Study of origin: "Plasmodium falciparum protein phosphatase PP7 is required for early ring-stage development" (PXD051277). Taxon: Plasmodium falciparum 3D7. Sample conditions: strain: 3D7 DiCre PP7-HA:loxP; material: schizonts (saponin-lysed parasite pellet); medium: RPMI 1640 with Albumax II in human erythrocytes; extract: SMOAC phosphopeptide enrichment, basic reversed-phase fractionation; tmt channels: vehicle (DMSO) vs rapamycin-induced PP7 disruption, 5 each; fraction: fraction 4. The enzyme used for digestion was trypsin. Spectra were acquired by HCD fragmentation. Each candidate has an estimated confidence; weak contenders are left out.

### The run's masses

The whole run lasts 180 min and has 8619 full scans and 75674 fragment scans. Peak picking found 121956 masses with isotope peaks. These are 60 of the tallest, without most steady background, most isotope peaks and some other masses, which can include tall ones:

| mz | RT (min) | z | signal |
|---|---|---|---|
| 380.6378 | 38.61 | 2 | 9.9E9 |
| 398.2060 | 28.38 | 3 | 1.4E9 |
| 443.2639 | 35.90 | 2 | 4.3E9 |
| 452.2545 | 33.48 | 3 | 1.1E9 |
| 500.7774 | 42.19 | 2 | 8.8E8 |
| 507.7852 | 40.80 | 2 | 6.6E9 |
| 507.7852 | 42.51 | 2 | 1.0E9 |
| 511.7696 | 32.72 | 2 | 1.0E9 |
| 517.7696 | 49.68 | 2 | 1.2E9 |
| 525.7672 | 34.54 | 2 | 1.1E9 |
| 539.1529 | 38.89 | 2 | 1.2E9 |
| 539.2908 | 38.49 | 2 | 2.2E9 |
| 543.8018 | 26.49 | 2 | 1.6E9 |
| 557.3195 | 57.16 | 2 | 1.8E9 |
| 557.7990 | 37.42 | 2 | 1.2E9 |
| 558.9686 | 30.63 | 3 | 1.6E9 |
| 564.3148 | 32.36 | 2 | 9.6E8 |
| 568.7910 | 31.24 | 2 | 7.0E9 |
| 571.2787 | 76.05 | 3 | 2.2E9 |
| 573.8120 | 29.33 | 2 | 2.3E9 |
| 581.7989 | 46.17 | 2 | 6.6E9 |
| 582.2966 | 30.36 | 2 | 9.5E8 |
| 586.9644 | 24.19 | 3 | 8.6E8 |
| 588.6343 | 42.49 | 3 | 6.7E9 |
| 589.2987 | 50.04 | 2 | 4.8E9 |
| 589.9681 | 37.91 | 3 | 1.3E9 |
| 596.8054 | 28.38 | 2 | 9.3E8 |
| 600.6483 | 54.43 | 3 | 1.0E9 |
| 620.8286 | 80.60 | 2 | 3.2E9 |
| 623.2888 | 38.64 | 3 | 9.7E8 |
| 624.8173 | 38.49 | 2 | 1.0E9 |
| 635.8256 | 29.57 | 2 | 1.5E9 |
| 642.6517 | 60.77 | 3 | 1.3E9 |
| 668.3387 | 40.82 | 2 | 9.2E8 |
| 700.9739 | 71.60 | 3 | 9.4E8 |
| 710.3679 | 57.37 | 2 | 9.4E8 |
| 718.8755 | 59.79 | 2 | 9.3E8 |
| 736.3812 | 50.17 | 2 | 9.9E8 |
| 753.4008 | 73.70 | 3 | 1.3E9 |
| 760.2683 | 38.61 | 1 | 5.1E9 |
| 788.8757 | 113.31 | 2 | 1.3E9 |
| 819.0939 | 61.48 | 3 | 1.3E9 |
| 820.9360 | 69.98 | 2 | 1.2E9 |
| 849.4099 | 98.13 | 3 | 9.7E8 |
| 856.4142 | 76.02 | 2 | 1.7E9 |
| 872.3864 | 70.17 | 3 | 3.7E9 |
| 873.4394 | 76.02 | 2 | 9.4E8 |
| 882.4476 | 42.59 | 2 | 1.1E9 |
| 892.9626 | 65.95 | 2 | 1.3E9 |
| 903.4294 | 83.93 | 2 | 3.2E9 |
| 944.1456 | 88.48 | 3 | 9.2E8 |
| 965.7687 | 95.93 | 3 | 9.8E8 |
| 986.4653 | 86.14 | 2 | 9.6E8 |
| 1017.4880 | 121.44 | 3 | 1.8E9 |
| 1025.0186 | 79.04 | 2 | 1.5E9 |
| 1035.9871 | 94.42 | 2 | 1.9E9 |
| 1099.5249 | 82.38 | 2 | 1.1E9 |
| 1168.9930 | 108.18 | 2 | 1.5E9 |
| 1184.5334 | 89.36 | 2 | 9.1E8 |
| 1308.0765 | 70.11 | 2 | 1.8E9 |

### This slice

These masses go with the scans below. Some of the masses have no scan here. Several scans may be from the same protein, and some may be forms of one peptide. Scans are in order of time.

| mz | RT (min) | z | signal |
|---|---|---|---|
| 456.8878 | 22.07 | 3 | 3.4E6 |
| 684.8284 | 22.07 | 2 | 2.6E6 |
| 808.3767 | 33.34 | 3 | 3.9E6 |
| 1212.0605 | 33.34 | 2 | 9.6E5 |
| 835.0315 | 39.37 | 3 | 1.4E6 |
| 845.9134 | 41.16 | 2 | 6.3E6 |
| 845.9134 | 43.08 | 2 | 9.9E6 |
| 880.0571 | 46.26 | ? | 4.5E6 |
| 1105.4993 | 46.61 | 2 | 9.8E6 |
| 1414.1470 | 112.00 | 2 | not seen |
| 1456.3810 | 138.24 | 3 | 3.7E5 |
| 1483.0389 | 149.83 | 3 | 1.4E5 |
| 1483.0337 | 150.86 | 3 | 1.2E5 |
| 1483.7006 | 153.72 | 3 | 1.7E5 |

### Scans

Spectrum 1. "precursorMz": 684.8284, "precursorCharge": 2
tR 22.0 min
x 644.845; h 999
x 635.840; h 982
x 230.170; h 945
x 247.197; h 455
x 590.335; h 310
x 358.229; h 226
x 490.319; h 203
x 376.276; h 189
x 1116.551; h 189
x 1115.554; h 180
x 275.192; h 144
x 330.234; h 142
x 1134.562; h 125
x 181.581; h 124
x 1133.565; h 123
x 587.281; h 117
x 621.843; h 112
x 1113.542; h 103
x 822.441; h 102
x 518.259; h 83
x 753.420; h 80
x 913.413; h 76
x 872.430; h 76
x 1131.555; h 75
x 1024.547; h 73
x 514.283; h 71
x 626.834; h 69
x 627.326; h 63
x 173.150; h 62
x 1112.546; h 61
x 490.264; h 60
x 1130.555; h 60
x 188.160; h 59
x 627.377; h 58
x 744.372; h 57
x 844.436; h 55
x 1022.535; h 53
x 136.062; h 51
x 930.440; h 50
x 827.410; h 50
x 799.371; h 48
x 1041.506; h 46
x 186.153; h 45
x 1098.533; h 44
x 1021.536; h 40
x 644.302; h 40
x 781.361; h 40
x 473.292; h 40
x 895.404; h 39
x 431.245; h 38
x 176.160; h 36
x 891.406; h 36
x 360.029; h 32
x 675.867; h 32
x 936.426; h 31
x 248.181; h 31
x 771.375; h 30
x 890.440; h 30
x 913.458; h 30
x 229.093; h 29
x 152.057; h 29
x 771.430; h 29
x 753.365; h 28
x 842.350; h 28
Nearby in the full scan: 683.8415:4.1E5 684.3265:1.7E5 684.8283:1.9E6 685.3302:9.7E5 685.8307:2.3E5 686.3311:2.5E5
What each peak is:
376.28 → y1 +K[TMT6plex]
490.32 → y2 +N
627.38 → y3 +H
358.23 → b1 +[TMT6plex]-Q
518.26 → b2 +C[Carbamidomethyl]
473.29 → y2-NH3
753.42 → y5-H3PO4
913.46 → y6-H3PO4
587.28 → b3-H3PO4
644.30 → b4-H3PO4
781.36 → b5-H3PO4
895.40 → b6-H3PO4
330.23 → a1
490.26 → a2
635.84 → prec-H3PO4^2
230.17 → whole tag
Plausible peptides:
#1 [TMT6plex]-QC[Carbamidomethyl]S[Phospho]GHNK[TMT6plex]	very strong
Source protein: DEAD/DEAH box helicase, putative (PF3D7_1425400, Q8ILK9)

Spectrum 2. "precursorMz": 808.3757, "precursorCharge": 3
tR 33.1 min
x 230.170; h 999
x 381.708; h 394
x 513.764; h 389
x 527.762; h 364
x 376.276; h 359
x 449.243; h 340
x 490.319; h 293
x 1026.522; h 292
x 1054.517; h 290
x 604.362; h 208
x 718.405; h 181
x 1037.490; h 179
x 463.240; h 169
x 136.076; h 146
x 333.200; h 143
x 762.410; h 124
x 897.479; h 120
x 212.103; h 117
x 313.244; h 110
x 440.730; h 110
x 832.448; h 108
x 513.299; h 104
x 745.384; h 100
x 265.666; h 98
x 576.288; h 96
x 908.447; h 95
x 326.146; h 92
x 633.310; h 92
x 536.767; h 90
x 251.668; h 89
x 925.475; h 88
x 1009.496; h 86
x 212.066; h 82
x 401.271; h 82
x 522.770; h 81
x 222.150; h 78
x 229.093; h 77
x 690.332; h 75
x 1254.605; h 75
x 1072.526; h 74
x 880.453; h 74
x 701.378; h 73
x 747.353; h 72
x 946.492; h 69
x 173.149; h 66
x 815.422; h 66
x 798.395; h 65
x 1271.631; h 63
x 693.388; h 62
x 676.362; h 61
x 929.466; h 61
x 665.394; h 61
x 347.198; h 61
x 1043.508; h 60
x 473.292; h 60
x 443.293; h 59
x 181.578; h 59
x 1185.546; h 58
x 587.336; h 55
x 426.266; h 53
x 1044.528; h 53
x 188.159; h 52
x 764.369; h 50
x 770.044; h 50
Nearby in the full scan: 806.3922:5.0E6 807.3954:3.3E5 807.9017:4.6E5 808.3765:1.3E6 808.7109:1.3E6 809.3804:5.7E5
What each peak is:
376.28 → y1 +K[TMT6plex]
490.32 → y2 +N
604.36 → y3 +N
718.41 → y4 +N
832.45 → y5 +N
946.49 → y6 +N
1271.63 → y9 +PNN
443.29 → b2 +[TMT6plex]-GR
222.15 → b2^2
265.67 → b3^2 +S
693.39 → b4 +Y
347.20 → b4^2
473.29 → y2-NH3
587.34 → y3-NH3
701.38 → y4-NH3
815.42 → y5-NH3
929.47 → y6-NH3
1043.51 → y7-NH3
1254.61 → y9-NH3
426.27 → b2-NH3
513.30 → b3-NH3
676.36 → b4-NH3
762.41 → b5-H3PO4
381.71 → b5-H3PO4^2
925.48 → b6-H3PO4
463.24 → b6-H3PO4^2
1054.52 → b7-H3PO4
527.76 → b7-H3PO4^2
576.29 → b8-H3PO4^2
633.31 → b9-H3PO4^2
690.33 → b10-H3PO4^2
747.35 → b11-H3PO4^2
665.39 → a4
212.10 → int. PN
229.09 → int. NN
326.15 → int. PNN
136.08 → imm Y
230.17 → whole tag
Plausible peptides:
#1 [TMT6plex]-GRSYS[Phospho]YEPNNNNNNNK[TMT6plex]	very strong
Source protein: DEAD/DEAH box helicase, putative (PF3D7_1425400, Q8ILK9)

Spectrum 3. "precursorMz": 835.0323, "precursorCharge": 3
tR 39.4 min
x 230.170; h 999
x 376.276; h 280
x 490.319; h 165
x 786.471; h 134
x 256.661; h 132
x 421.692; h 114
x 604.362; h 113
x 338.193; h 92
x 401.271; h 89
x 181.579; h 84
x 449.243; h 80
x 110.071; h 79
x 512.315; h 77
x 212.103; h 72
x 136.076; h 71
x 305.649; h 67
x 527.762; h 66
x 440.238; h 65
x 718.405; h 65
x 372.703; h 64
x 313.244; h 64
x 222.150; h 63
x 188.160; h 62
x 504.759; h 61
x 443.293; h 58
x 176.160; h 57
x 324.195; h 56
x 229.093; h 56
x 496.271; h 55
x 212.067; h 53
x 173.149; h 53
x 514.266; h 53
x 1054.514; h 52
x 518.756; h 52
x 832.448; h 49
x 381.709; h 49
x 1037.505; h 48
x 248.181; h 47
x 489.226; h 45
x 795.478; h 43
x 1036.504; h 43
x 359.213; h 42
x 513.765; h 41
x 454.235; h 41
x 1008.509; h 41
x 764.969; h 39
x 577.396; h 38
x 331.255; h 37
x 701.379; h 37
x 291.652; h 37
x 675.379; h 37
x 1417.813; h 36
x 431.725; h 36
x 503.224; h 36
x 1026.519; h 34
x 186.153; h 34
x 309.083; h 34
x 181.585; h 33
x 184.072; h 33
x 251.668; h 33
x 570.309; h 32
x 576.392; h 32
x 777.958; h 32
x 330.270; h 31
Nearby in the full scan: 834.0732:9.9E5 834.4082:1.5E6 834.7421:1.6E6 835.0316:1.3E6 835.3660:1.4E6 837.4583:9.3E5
Relative to scan 2, the neutral mass is about 79.97 Da heavier. Recurring here: that scan's b2, b2^2, y1, y2, y3, y4 and y5. Shifted by that mass, divided by the ion's charge: that scan's b3^2 to 305.65.
What each peak is:
376.28 → y1 +K[TMT6plex]
490.32 → y2 +N
604.36 → y3 +N
718.41 → y4 +N
832.45 → y5 +N
443.29 → b2 +[TMT6plex]-GR
222.15 → b2^2
305.65 → b3^2 +S[Phospho]
701.38 → y4-NH3
512.32 → b3-H3PO4
256.66 → b3-H3PO4^2
675.38 → b4-H3PO4
338.19 → b4-H3PO4^2
381.71 → b5-H3PO4^2
421.69 → b5-H2O^2
503.22 → b6-H3PO4^2
136.08 → imm Y
230.17 → whole tag
Plausible peptides:
#1 [TMT6plex]-GRS[Phospho]YSY[Phospho]EPNNNNNNNK[TMT6plex]	moderate
#2 [TMT6plex]-GRS[Phospho]YS[Phospho]YEPNNNNNNNK[TMT6plex]	very weak
The peaks do not settle the modification site.
Source protein: DEAD/DEAH box helicase, putative (PF3D7_1425400, Q8ILK9)

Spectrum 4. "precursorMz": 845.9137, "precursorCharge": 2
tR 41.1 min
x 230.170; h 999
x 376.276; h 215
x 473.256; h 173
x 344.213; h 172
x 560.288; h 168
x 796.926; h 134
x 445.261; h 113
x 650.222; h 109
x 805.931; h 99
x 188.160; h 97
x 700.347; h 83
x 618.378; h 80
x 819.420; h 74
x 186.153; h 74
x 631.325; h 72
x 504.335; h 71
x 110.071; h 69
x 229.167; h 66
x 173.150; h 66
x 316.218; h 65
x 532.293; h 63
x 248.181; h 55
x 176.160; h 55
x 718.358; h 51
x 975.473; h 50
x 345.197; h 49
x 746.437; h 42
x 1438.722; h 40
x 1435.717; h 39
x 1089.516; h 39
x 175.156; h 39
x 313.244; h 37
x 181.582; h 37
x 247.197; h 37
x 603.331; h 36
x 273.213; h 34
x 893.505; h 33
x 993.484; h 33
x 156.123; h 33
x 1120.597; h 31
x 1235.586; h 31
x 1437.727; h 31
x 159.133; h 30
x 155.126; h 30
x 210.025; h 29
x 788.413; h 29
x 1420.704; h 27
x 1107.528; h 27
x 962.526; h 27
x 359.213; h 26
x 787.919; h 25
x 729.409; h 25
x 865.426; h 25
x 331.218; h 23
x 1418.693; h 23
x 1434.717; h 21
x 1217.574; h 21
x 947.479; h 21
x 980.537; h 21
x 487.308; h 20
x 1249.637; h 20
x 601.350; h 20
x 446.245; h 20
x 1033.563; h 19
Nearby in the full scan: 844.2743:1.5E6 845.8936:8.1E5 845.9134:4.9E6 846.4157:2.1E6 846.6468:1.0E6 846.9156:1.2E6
What each peak is:
376.28 → y1 +K[TMT6plex]
504.34 → y2 +Q
618.38 → y3 +N
746.44 → y4 +Q
893.51 → y5 +F
344.21 → b1 +[TMT6plex]-N
473.26 → b2 +E
560.29 → b3 +S
631.33 → b4 +A
487.31 → y2-NH3
601.35 → y3-NH3
729.41 → y4-NH3
962.53 → y6-H3PO4
1033.56 → y7-H3PO4
1120.60 → y8-H3PO4
1249.64 → y9-H3PO4
700.35 → b5-H3PO4
975.47 → b7-H3PO4
1089.52 → b8-H3PO4
1217.57 → b9-H3PO4
316.22 → a1
445.26 → a2
532.29 → a3
603.33 → a4
796.93 → prec-H3PO4^2
230.17 → whole tag
Plausible peptides:
#1 [TMT6plex]-NESAS[Phospho]FQNQK[TMT6plex]	very strong
Source protein: DEAD/DEAH box helicase, putative (PF3D7_1425400, Q8ILK9)

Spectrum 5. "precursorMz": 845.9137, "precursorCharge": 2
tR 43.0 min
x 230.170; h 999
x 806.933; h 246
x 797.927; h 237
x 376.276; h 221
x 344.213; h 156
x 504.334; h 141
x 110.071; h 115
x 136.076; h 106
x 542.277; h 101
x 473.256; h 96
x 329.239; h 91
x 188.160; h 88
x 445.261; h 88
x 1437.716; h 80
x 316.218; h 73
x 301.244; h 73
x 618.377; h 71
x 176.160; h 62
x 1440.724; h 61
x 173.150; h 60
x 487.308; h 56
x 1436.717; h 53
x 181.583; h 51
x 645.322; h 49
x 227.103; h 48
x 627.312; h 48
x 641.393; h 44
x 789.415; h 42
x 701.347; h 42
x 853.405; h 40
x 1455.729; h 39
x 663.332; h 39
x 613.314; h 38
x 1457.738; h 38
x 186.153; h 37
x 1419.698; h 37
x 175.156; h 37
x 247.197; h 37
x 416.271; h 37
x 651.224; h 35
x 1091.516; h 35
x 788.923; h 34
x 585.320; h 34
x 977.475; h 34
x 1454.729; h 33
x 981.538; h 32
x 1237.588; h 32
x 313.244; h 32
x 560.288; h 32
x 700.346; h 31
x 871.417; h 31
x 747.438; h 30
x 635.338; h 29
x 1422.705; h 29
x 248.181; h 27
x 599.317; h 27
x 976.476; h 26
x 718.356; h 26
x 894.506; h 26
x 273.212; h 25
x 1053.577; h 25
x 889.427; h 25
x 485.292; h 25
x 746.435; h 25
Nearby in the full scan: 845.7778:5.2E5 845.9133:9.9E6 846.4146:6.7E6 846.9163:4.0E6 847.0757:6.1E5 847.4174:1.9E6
The same precursor as scan 4, but 2 min later. Recurring here: that scan's b1, b2, b3, y1, y2, y3 and y4.
What each peak is:
376.28 → y1 +K[TMT6plex]
504.33 → y2 +Q
618.38 → y3 +N
746.44 → y4 +Q
344.21 → b1 +[TMT6plex]-N
473.26 → b2 +E
560.29 → b3 +S
487.31 → y2-NH3
542.28 → b3-H2O
613.31 → b4-H2O
700.35 → b5-H3PO4
316.22 → a1
445.26 → a2
230.17 → whole tag
Plausible peptides:
#1 [TMT6plex]-NESAS[Phospho]FQNQK[TMT6plex]	moderate
#2 [TMT6plex]-NES[Phospho]ASFQNQK[TMT6plex]	very weak
The peaks do not settle the modification site.
Source protein: DEAD/DEAH box helicase, putative (PF3D7_1425400, Q8ILK9)

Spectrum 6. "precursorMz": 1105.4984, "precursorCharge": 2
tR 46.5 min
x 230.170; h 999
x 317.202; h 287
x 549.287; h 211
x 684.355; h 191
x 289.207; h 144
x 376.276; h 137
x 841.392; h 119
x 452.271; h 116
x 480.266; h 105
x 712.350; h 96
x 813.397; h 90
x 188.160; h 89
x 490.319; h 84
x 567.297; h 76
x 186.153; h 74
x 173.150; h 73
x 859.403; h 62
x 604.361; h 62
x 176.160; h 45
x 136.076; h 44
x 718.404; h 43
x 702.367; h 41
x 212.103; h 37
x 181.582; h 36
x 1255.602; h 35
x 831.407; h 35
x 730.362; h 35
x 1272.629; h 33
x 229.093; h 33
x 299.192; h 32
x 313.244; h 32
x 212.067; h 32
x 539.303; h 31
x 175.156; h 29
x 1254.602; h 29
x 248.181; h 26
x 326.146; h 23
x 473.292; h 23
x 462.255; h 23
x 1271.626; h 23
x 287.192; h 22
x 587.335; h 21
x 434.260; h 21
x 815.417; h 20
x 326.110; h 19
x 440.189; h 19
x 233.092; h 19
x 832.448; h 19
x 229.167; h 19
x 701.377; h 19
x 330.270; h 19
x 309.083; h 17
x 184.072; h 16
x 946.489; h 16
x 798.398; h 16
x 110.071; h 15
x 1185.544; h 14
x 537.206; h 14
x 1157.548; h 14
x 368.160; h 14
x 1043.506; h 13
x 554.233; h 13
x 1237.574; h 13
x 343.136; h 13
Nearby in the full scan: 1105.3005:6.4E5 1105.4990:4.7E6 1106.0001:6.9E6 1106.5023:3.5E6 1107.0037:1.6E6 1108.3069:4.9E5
Against scan 2, this peptide measures about 213.12 Da lighter. Recurring here: that scan's y1, y2, y3, y4, y5, y6 and y9. Shifted by that mass: that scan's b4 to 480.27 (b2 here).
What each peak is:
376.28 → y1 +K[TMT6plex]
490.32 → y2 +N
604.36 → y3 +N
718.40 → y4 +N
832.45 → y5 +N
946.49 → y6 +N
1271.63 → y9 +PNN
317.20 → b1 +[TMT6plex]-S
480.27 → b2 +Y
473.29 → y2-NH3
587.34 → y3-NH3
701.38 → y4-NH3
815.42 → y5-NH3
1043.51 → y7-NH3
1157.55 → y8-NH3
1254.60 → y9-NH3
462.26 → b2-H2O
549.29 → b3-H3PO4
712.35 → b4-H3PO4
841.39 → b5-H3PO4
289.21 → a1
452.27 → a2
212.10 → int. PN
229.09 → int. NN
326.15 → int. PNN
343.14 → int. NNN
440.19 → int. PNNN
554.23 → int. PNNNN
136.08 → imm Y
230.17 → whole tag
1255.60 → y9-NH3 13C
1272.63 → y9 13C
Plausible peptides:
#1 [TMT6plex]-SYS[Phospho]YEPNNNNNNNK[TMT6plex]	very strong
Source protein: DEAD/DEAH box helicase, putative (PF3D7_1425400, Q8ILK9)

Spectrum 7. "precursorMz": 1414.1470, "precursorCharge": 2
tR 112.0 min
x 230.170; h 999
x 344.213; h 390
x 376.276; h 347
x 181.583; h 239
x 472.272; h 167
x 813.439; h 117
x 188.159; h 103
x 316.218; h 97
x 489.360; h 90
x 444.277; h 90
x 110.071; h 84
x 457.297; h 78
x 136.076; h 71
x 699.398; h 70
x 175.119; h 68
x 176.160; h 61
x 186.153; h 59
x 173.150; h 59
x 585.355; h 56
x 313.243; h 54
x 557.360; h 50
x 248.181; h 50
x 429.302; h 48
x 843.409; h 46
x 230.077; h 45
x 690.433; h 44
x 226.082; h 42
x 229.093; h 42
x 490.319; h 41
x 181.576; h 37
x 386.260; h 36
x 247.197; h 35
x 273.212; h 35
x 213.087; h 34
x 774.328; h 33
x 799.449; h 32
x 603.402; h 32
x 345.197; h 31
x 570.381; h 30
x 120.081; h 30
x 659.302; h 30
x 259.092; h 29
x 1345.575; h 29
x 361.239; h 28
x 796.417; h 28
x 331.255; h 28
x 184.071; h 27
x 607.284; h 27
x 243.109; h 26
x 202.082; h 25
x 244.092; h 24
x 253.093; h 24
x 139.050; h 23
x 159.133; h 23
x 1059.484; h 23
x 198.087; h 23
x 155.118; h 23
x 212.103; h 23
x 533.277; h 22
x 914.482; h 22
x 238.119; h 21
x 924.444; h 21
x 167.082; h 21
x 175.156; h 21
What each peak is:
376.28 → y1 +K[TMT6plex]
489.36 → y2 +I
603.40 → y3 +N
690.43 → y4 +S
344.21 → b1 +[TMT6plex]-N
472.27 → b2 +Q
585.36 → b3 +I
699.40 → b4 +N
813.44 → b5 +N
796.42 → b5-NH3
316.22 → a1
444.28 → a2
557.36 → a3
136.08 → imm Y
230.17 → whole tag
Plausible peptides:
#1 [TMT6plex]-NQINNPIYS[Phospho]C[Carbamidomethyl]DNDS[Phospho]ISNIK[TMT6plex]	weak
#2 [TMT6plex]-NQINNPIY[Phospho]SC[Carbamidomethyl]DNDS[Phospho]ISNIK[TMT6plex]	very weak
#3 [TMT6plex]-NQINNPIY[Phospho]S[Phospho]C[Carbamidomethyl]DNDSISNIK[TMT6plex]	very weak
The peaks do not settle the modification site.
Source protein: DEAD/DEAH box helicase, putative (PF3D7_1425400, Q8ILK9)

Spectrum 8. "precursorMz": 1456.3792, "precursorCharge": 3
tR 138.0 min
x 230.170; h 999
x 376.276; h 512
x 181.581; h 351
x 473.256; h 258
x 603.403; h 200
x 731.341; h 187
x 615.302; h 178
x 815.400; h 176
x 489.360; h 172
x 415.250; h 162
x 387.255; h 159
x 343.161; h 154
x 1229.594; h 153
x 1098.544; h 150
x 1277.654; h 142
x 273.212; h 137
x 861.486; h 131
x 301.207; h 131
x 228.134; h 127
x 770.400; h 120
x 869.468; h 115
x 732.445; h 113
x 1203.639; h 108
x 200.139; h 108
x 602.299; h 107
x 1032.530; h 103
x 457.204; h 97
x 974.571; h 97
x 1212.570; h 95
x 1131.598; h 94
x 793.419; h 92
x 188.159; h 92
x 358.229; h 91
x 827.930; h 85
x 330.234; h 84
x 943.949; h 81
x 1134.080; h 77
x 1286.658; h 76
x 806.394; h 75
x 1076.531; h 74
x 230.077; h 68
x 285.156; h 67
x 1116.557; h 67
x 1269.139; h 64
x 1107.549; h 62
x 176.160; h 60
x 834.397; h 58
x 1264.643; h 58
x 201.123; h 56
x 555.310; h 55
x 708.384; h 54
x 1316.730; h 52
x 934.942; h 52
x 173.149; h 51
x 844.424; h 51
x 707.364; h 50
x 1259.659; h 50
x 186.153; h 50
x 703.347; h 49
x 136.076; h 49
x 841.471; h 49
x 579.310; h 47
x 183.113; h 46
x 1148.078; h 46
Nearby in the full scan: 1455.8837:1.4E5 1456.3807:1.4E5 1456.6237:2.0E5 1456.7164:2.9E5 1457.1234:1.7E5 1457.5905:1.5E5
What each peak is:
376.28 → y1 +K[TMT6plex]
489.36 → y2 +I
603.40 → y3 +N
732.45 → y4 +E
861.49 → y5 +E
974.57 → y6 +I
1203.64 → y8 +ND
1316.73 → y9 +I
358.23 → b1 +[TMT6plex]-Q
473.26 → b2 +D
602.30 → b3 +E
731.34 → b4 +E
844.42 → b5 +I
1229.59 → b8 +RND
615.30 → b8^2
707.36 → b10^2 +IA
815.40 → b12^2 +TD
1134.08 → y18-NH3^2
1212.57 → b8-NH3
806.39 → b12-H2O^2
943.95 → b15-H3PO4^2
330.23 → a1
703.35 → a4
285.16 → int. NGI
343.16 → int. NDI
457.20 → int. NIND
230.17 → whole tag
Plausible peptides:
#1 [TMT6plex]-QDEEIRNDIATDSS[Phospho]TVNGININDININDIEENIK[TMT6plex]	very weak
#2 [TMT6plex]-QDEEIRNDIATDSST[Phospho]VNGININDININDIEENIK[TMT6plex]	very weak
#3 [TMT6plex]-QDEEIRNDIATDS[Phospho]STVNGININDININDIEENIK[TMT6plex]	very weak
#4 [TMT6plex]-QDEEIRNDIAT[Phospho]DSSTVNGININDININDIEENIK[TMT6plex]	very weak
The peaks do not settle the modification site.
Source protein: Triose or hexose phosphate/phosphate translocator, putative (PF3D7_1218400, Q8I5M4)

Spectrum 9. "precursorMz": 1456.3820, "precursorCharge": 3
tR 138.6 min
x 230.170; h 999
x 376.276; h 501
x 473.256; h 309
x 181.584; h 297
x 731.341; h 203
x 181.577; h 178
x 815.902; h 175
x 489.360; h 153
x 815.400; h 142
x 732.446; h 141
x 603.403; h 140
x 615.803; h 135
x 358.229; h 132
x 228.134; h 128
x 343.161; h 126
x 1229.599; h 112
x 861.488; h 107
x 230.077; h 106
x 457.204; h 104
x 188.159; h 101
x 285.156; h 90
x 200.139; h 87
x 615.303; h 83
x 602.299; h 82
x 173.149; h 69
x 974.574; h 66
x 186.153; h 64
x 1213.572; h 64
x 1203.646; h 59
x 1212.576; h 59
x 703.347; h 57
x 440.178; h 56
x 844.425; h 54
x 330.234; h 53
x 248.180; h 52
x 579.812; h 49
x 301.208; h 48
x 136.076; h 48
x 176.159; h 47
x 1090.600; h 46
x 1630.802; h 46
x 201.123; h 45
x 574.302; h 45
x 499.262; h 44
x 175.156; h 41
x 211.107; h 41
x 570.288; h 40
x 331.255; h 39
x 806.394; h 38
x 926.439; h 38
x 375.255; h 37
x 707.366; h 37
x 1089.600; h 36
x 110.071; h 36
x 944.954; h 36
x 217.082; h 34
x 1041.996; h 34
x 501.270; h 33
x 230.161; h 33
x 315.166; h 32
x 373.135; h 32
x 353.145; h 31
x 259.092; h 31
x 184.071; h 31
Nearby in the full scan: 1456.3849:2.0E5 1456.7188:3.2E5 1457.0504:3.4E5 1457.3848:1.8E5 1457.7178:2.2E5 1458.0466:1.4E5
What each peak is:
376.28 → y1 +K[TMT6plex]
489.36 → y2 +I
603.40 → y3 +N
732.45 → y4 +E
861.49 → y5 +E
974.57 → y6 +I
1089.60 → y7 +D
1203.65 → y8 +N
358.23 → b1 +[TMT6plex]-Q
473.26 → b2 +D
602.30 → b3 +E
731.34 → b4 +E
844.43 → b5 +I
1229.60 → b8 +RND
615.30 → b8^2
707.37 → b10^2 +IA
815.40 → b12^2 +TD
1212.58 → b8-NH3
806.39 → b12-H2O^2
330.23 → a1
574.30 → a3
703.35 → a4
285.16 → int. NGI
315.17 → int. TVN
343.16 → int. NDI
373.14 → int. EEN
457.20 → int. NIND
499.26 → int. IRND
230.17 → whole tag
815.90 → b12^2 13C
1090.60 → y7 13C
1213.57 → b8-NH3 13C
Plausible peptides:
#1 [TMT6plex]-QDEEIRNDIATDSS[Phospho]TVNGININDININDIEENIK[TMT6plex]	very weak
#2 [TMT6plex]-QDEEIRNDIATDSST[Phospho]VNGININDININDIEENIK[TMT6plex]	very weak
#3 [TMT6plex]-QDEEIRNDIATDS[Phospho]STVNGININDININDIEENIK[TMT6plex]	very weak
#4 [TMT6plex]-QDEEIRNDIAT[Phospho]DSSTVNGININDININDIEENIK[TMT6plex]	very weak
The peaks do not settle the modification site.
Source protein: Triose or hexose phosphate/phosphate translocator, putative (PF3D7_1218400, Q8I5M4)

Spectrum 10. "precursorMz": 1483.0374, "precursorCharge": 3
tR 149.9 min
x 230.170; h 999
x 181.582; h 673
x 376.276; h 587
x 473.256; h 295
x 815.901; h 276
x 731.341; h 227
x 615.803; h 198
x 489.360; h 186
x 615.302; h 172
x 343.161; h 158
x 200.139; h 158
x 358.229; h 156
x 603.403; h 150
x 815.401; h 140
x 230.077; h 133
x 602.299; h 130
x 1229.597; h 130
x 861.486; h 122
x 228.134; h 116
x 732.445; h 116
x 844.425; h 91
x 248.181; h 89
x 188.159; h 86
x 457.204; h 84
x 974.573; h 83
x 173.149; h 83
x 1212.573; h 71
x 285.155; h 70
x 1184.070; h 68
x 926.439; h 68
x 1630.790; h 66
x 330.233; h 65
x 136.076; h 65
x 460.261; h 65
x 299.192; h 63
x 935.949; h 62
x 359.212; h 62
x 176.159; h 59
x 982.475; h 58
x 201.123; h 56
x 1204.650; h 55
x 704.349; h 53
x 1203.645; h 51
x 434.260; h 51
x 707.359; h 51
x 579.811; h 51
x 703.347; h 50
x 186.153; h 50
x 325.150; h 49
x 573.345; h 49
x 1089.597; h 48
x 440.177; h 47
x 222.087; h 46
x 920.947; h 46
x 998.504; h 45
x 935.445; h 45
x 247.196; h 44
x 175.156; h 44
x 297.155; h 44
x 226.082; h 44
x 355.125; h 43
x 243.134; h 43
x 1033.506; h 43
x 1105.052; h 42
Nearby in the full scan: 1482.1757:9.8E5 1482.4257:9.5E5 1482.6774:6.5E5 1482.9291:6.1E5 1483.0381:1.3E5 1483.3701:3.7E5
What each peak is:
376.28 → y1 +K[TMT6plex]
489.36 → y2 +I
603.40 → y3 +N
732.45 → y4 +E
861.49 → y5 +E
974.57 → y6 +I
1089.60 → y7 +D
1203.65 → y8 +N
358.23 → b1 +[TMT6plex]-Q
473.26 → b2 +D
602.30 → b3 +E
731.34 → b4 +E
844.43 → b5 +I
1229.60 → b8 +RND
615.30 → b8^2
707.36 → b10^2 +IA
815.40 → b12^2 +TD
1212.57 → b8-NH3
330.23 → a1
703.35 → a4
285.16 → int. NGI
343.16 → int. NDI
457.20 → int. NIND
230.17 → whole tag
615.80 → b8^2 13C
1204.65 → y8 13C
Plausible peptides:
#1 [TMT6plex]-QDEEIRNDIATDS[Phospho]S[Phospho]TVNGININDININDIEENIK[TMT6plex]	very weak
#2 [TMT6plex]-QDEEIRNDIATDSS[Phospho]T[Phospho]VNGININDININDIEENIK[TMT6plex]	very weak
#3 [TMT6plex]-QDEEIRNDIATDS[Phospho]ST[Phospho]VNGININDININDIEENIK[TMT6plex]	very weak
The peaks do not settle the modification site.
Source protein: Triose or hexose phosphate/phosphate translocator, putative (PF3D7_1218400, Q8I5M4)

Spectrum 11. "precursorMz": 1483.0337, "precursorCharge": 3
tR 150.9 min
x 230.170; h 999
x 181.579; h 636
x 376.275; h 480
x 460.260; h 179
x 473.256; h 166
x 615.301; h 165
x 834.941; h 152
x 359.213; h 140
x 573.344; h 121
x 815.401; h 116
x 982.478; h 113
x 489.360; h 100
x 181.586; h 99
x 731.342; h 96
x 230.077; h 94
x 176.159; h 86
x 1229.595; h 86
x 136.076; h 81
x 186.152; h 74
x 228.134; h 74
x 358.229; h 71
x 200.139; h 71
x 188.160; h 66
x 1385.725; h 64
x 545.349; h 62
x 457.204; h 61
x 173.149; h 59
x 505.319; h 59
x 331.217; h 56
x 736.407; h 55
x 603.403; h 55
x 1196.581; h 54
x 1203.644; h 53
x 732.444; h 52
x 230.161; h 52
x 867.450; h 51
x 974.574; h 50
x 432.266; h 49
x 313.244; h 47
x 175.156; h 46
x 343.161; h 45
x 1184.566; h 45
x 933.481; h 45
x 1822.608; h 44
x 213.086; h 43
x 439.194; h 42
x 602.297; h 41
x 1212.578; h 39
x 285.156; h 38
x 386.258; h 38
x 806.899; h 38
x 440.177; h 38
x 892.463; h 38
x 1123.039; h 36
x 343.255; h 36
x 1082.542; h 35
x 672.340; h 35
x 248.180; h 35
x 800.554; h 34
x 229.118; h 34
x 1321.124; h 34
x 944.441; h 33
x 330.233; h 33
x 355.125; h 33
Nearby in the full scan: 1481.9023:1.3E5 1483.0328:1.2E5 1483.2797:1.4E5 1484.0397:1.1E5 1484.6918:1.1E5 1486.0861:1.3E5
What each peak is:
376.28 → y1 +K[TMT6plex]
489.36 → y2 +I
603.40 → y3 +N
732.44 → y4 +E
974.57 → y6 +IE
1203.64 → y8 +ND
358.23 → b1 +[TMT6plex]-Q
473.26 → b2 +D
602.30 → b3 +E
731.34 → b4 +E
1229.60 → b8
615.30 → b8^2
815.40 → b12^2
1212.58 → b8-NH3
330.23 → a1
285.16 → int. NGI
343.16 → int. NDI
457.20 → int. NIND
230.17 → whole tag
Plausible peptides:
#1 [TMT6plex]-QDEEIRNDIATDS[Phospho]S[Phospho]TVNGININDININDIEENIK[TMT6plex]	very weak
#2 [TMT6plex]-QDEEIRNDIATDSS[Phospho]T[Phospho]VNGININDININDIEENIK[TMT6plex]	very weak
#3 [TMT6plex]-QDEEIRNDIATDS[Phospho]ST[Phospho]VNGININDININDIEENIK[TMT6plex]	very weak
The peaks do not settle the modification site.
Source protein: Triose or hexose phosphate/phosphate translocator, putative (PF3D7_1218400, Q8I5M4)

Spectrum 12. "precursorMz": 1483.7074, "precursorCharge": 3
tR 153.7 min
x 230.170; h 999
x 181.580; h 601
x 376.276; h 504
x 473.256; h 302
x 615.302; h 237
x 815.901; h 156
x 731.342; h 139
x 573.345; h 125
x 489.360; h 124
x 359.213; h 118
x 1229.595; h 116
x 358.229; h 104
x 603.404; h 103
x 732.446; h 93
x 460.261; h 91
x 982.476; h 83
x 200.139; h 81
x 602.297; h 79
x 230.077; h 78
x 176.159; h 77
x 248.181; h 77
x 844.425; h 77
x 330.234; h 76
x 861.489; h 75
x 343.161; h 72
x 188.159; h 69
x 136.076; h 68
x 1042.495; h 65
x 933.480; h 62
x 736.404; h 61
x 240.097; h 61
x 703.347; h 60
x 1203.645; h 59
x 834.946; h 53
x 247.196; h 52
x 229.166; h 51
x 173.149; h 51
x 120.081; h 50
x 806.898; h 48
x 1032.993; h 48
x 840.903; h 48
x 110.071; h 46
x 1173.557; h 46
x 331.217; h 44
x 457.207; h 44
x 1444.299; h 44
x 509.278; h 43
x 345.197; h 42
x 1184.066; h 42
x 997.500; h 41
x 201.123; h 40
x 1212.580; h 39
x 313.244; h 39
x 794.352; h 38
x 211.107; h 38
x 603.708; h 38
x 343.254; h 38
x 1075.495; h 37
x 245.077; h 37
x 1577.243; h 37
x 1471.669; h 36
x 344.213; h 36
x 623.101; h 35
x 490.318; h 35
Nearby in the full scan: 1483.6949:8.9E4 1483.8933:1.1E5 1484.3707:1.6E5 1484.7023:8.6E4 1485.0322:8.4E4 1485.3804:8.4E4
What each peak is:
376.28 → y1 +K[TMT6plex]
489.36 → y2 +I
603.40 → y3 +N
732.45 → y4 +E
861.49 → y5 +E
1203.65 → y8 +NDI
358.23 → b1 +[TMT6plex]-Q
473.26 → b2 +D
602.30 → b3 +E
731.34 → b4 +E
844.43 → b5 +I
1229.60 → b8 +RND
615.30 → b8^2
1212.58 → b8-NH3
330.23 → a1
703.35 → a4
343.16 → int. NDI
457.21 → int. NIND
230.17 → whole tag
Plausible peptides:
#1 [TMT6plex]-QDEEIRNDIATDS[Phospho]S[Phospho]TVNGININDININDIEENIK[TMT6plex] at M+2	very weak
#2 [TMT6plex]-QDEEIRNDIATDS[Phospho]ST[Phospho]VNGININDININDIEENIK[TMT6plex] at M+2	very weak
#3 [TMT6plex]-QDEEIRNDIATDSS[Phospho]T[Phospho]VNGININDININDIEENIK[TMT6plex] at M+2	very weak
#4 [TMT6plex]-QDEEIRNDIAT[Phospho]DSS[Phospho]TVNGININDININDIEENIK[TMT6plex] at M+2	very weak
The peaks do not settle the modification site.
Source protein: Triose or hexose phosphate/phosphate translocator, putative (PF3D7_1218400, Q8I5M4), if the peptide is right

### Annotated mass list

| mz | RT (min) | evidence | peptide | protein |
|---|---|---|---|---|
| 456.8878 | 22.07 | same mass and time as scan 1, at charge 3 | [TMT6plex]-QC[Carbamidomethyl]S[Phospho]GHNK[TMT6plex] | DEAD/DEAH box helicase, putative (Q8ILK9) |
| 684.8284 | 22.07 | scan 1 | [TMT6plex]-QC[Carbamidomethyl]S[Phospho]GHNK[TMT6plex] | DEAD/DEAH box helicase, putative (Q8ILK9) |
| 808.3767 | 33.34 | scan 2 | [TMT6plex]-GRSYS[Phospho]YEPNNNNNNNK[TMT6plex] | DEAD/DEAH box helicase, putative (Q8ILK9) |
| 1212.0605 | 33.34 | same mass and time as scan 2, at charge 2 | [TMT6plex]-GRSYS[Phospho]YEPNNNNNNNK[TMT6plex] | DEAD/DEAH box helicase, putative (Q8ILK9) |
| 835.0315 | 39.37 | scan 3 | [TMT6plex]-GRS[Phospho]YSY[Phospho]EPNNNNNNNK[TMT6plex] (site uncertain) | DEAD/DEAH box helicase, putative (Q8ILK9) |
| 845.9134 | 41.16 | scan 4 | [TMT6plex]-NESAS[Phospho]FQNQK[TMT6plex] | DEAD/DEAH box helicase, putative (Q8ILK9) |
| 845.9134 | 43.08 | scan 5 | [TMT6plex]-NESAS[Phospho]FQNQK[TMT6plex] (site uncertain) | DEAD/DEAH box helicase, putative (Q8ILK9) |
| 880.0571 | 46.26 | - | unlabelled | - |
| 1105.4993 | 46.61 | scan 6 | [TMT6plex]-SYS[Phospho]YEPNNNNNNNK[TMT6plex] | DEAD/DEAH box helicase, putative (Q8ILK9) |
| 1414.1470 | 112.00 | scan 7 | [TMT6plex]-NQINNPIYS[Phospho]C[Carbamidomethyl]DNDS[Phospho]ISNIK[TMT6plex] (site uncertain) | DEAD/DEAH box helicase, putative (Q8ILK9) |
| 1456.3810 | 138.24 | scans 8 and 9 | [TMT6plex]-QDEEIRNDIATDSS[Phospho]TVNGININDININDIEENIK[TMT6plex] (site uncertain) | Triose or hexose phosphate/phosphate translocator, putative (Q8I5M4) |
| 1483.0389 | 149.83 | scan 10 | [TMT6plex]-QDEEIRNDIATDS[Phospho]S[Phospho]TVNGININDININDIEENIK[TMT6plex] (site uncertain) | Triose or hexose phosphate/phosphate translocator, putative (Q8I5M4) |
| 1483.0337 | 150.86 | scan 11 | [TMT6plex]-QDEEIRNDIATDS[Phospho]S[Phospho]TVNGININDININDIEENIK[TMT6plex] (site uncertain) | Triose or hexose phosphate/phosphate translocator, putative (Q8I5M4) |
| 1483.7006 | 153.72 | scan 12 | [TMT6plex]-QDEEIRNDIATDS[Phospho]S[Phospho]TVNGININDININDIEENIK[TMT6plex] at M+2 (only a guess) | Triose or hexose phosphate/phosphate translocator, putative (Q8I5M4), if the peptide is right |

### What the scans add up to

- Scans 1, 2, 3, 4, 5, 6 and 7: 5 peptides of DEAD/DEAH box helicase, putative (PF3D7_1425400, Q8ILK9). These scans cover residues 315-324, 374-380, 387-402 and 542-560 of its 1236 residues.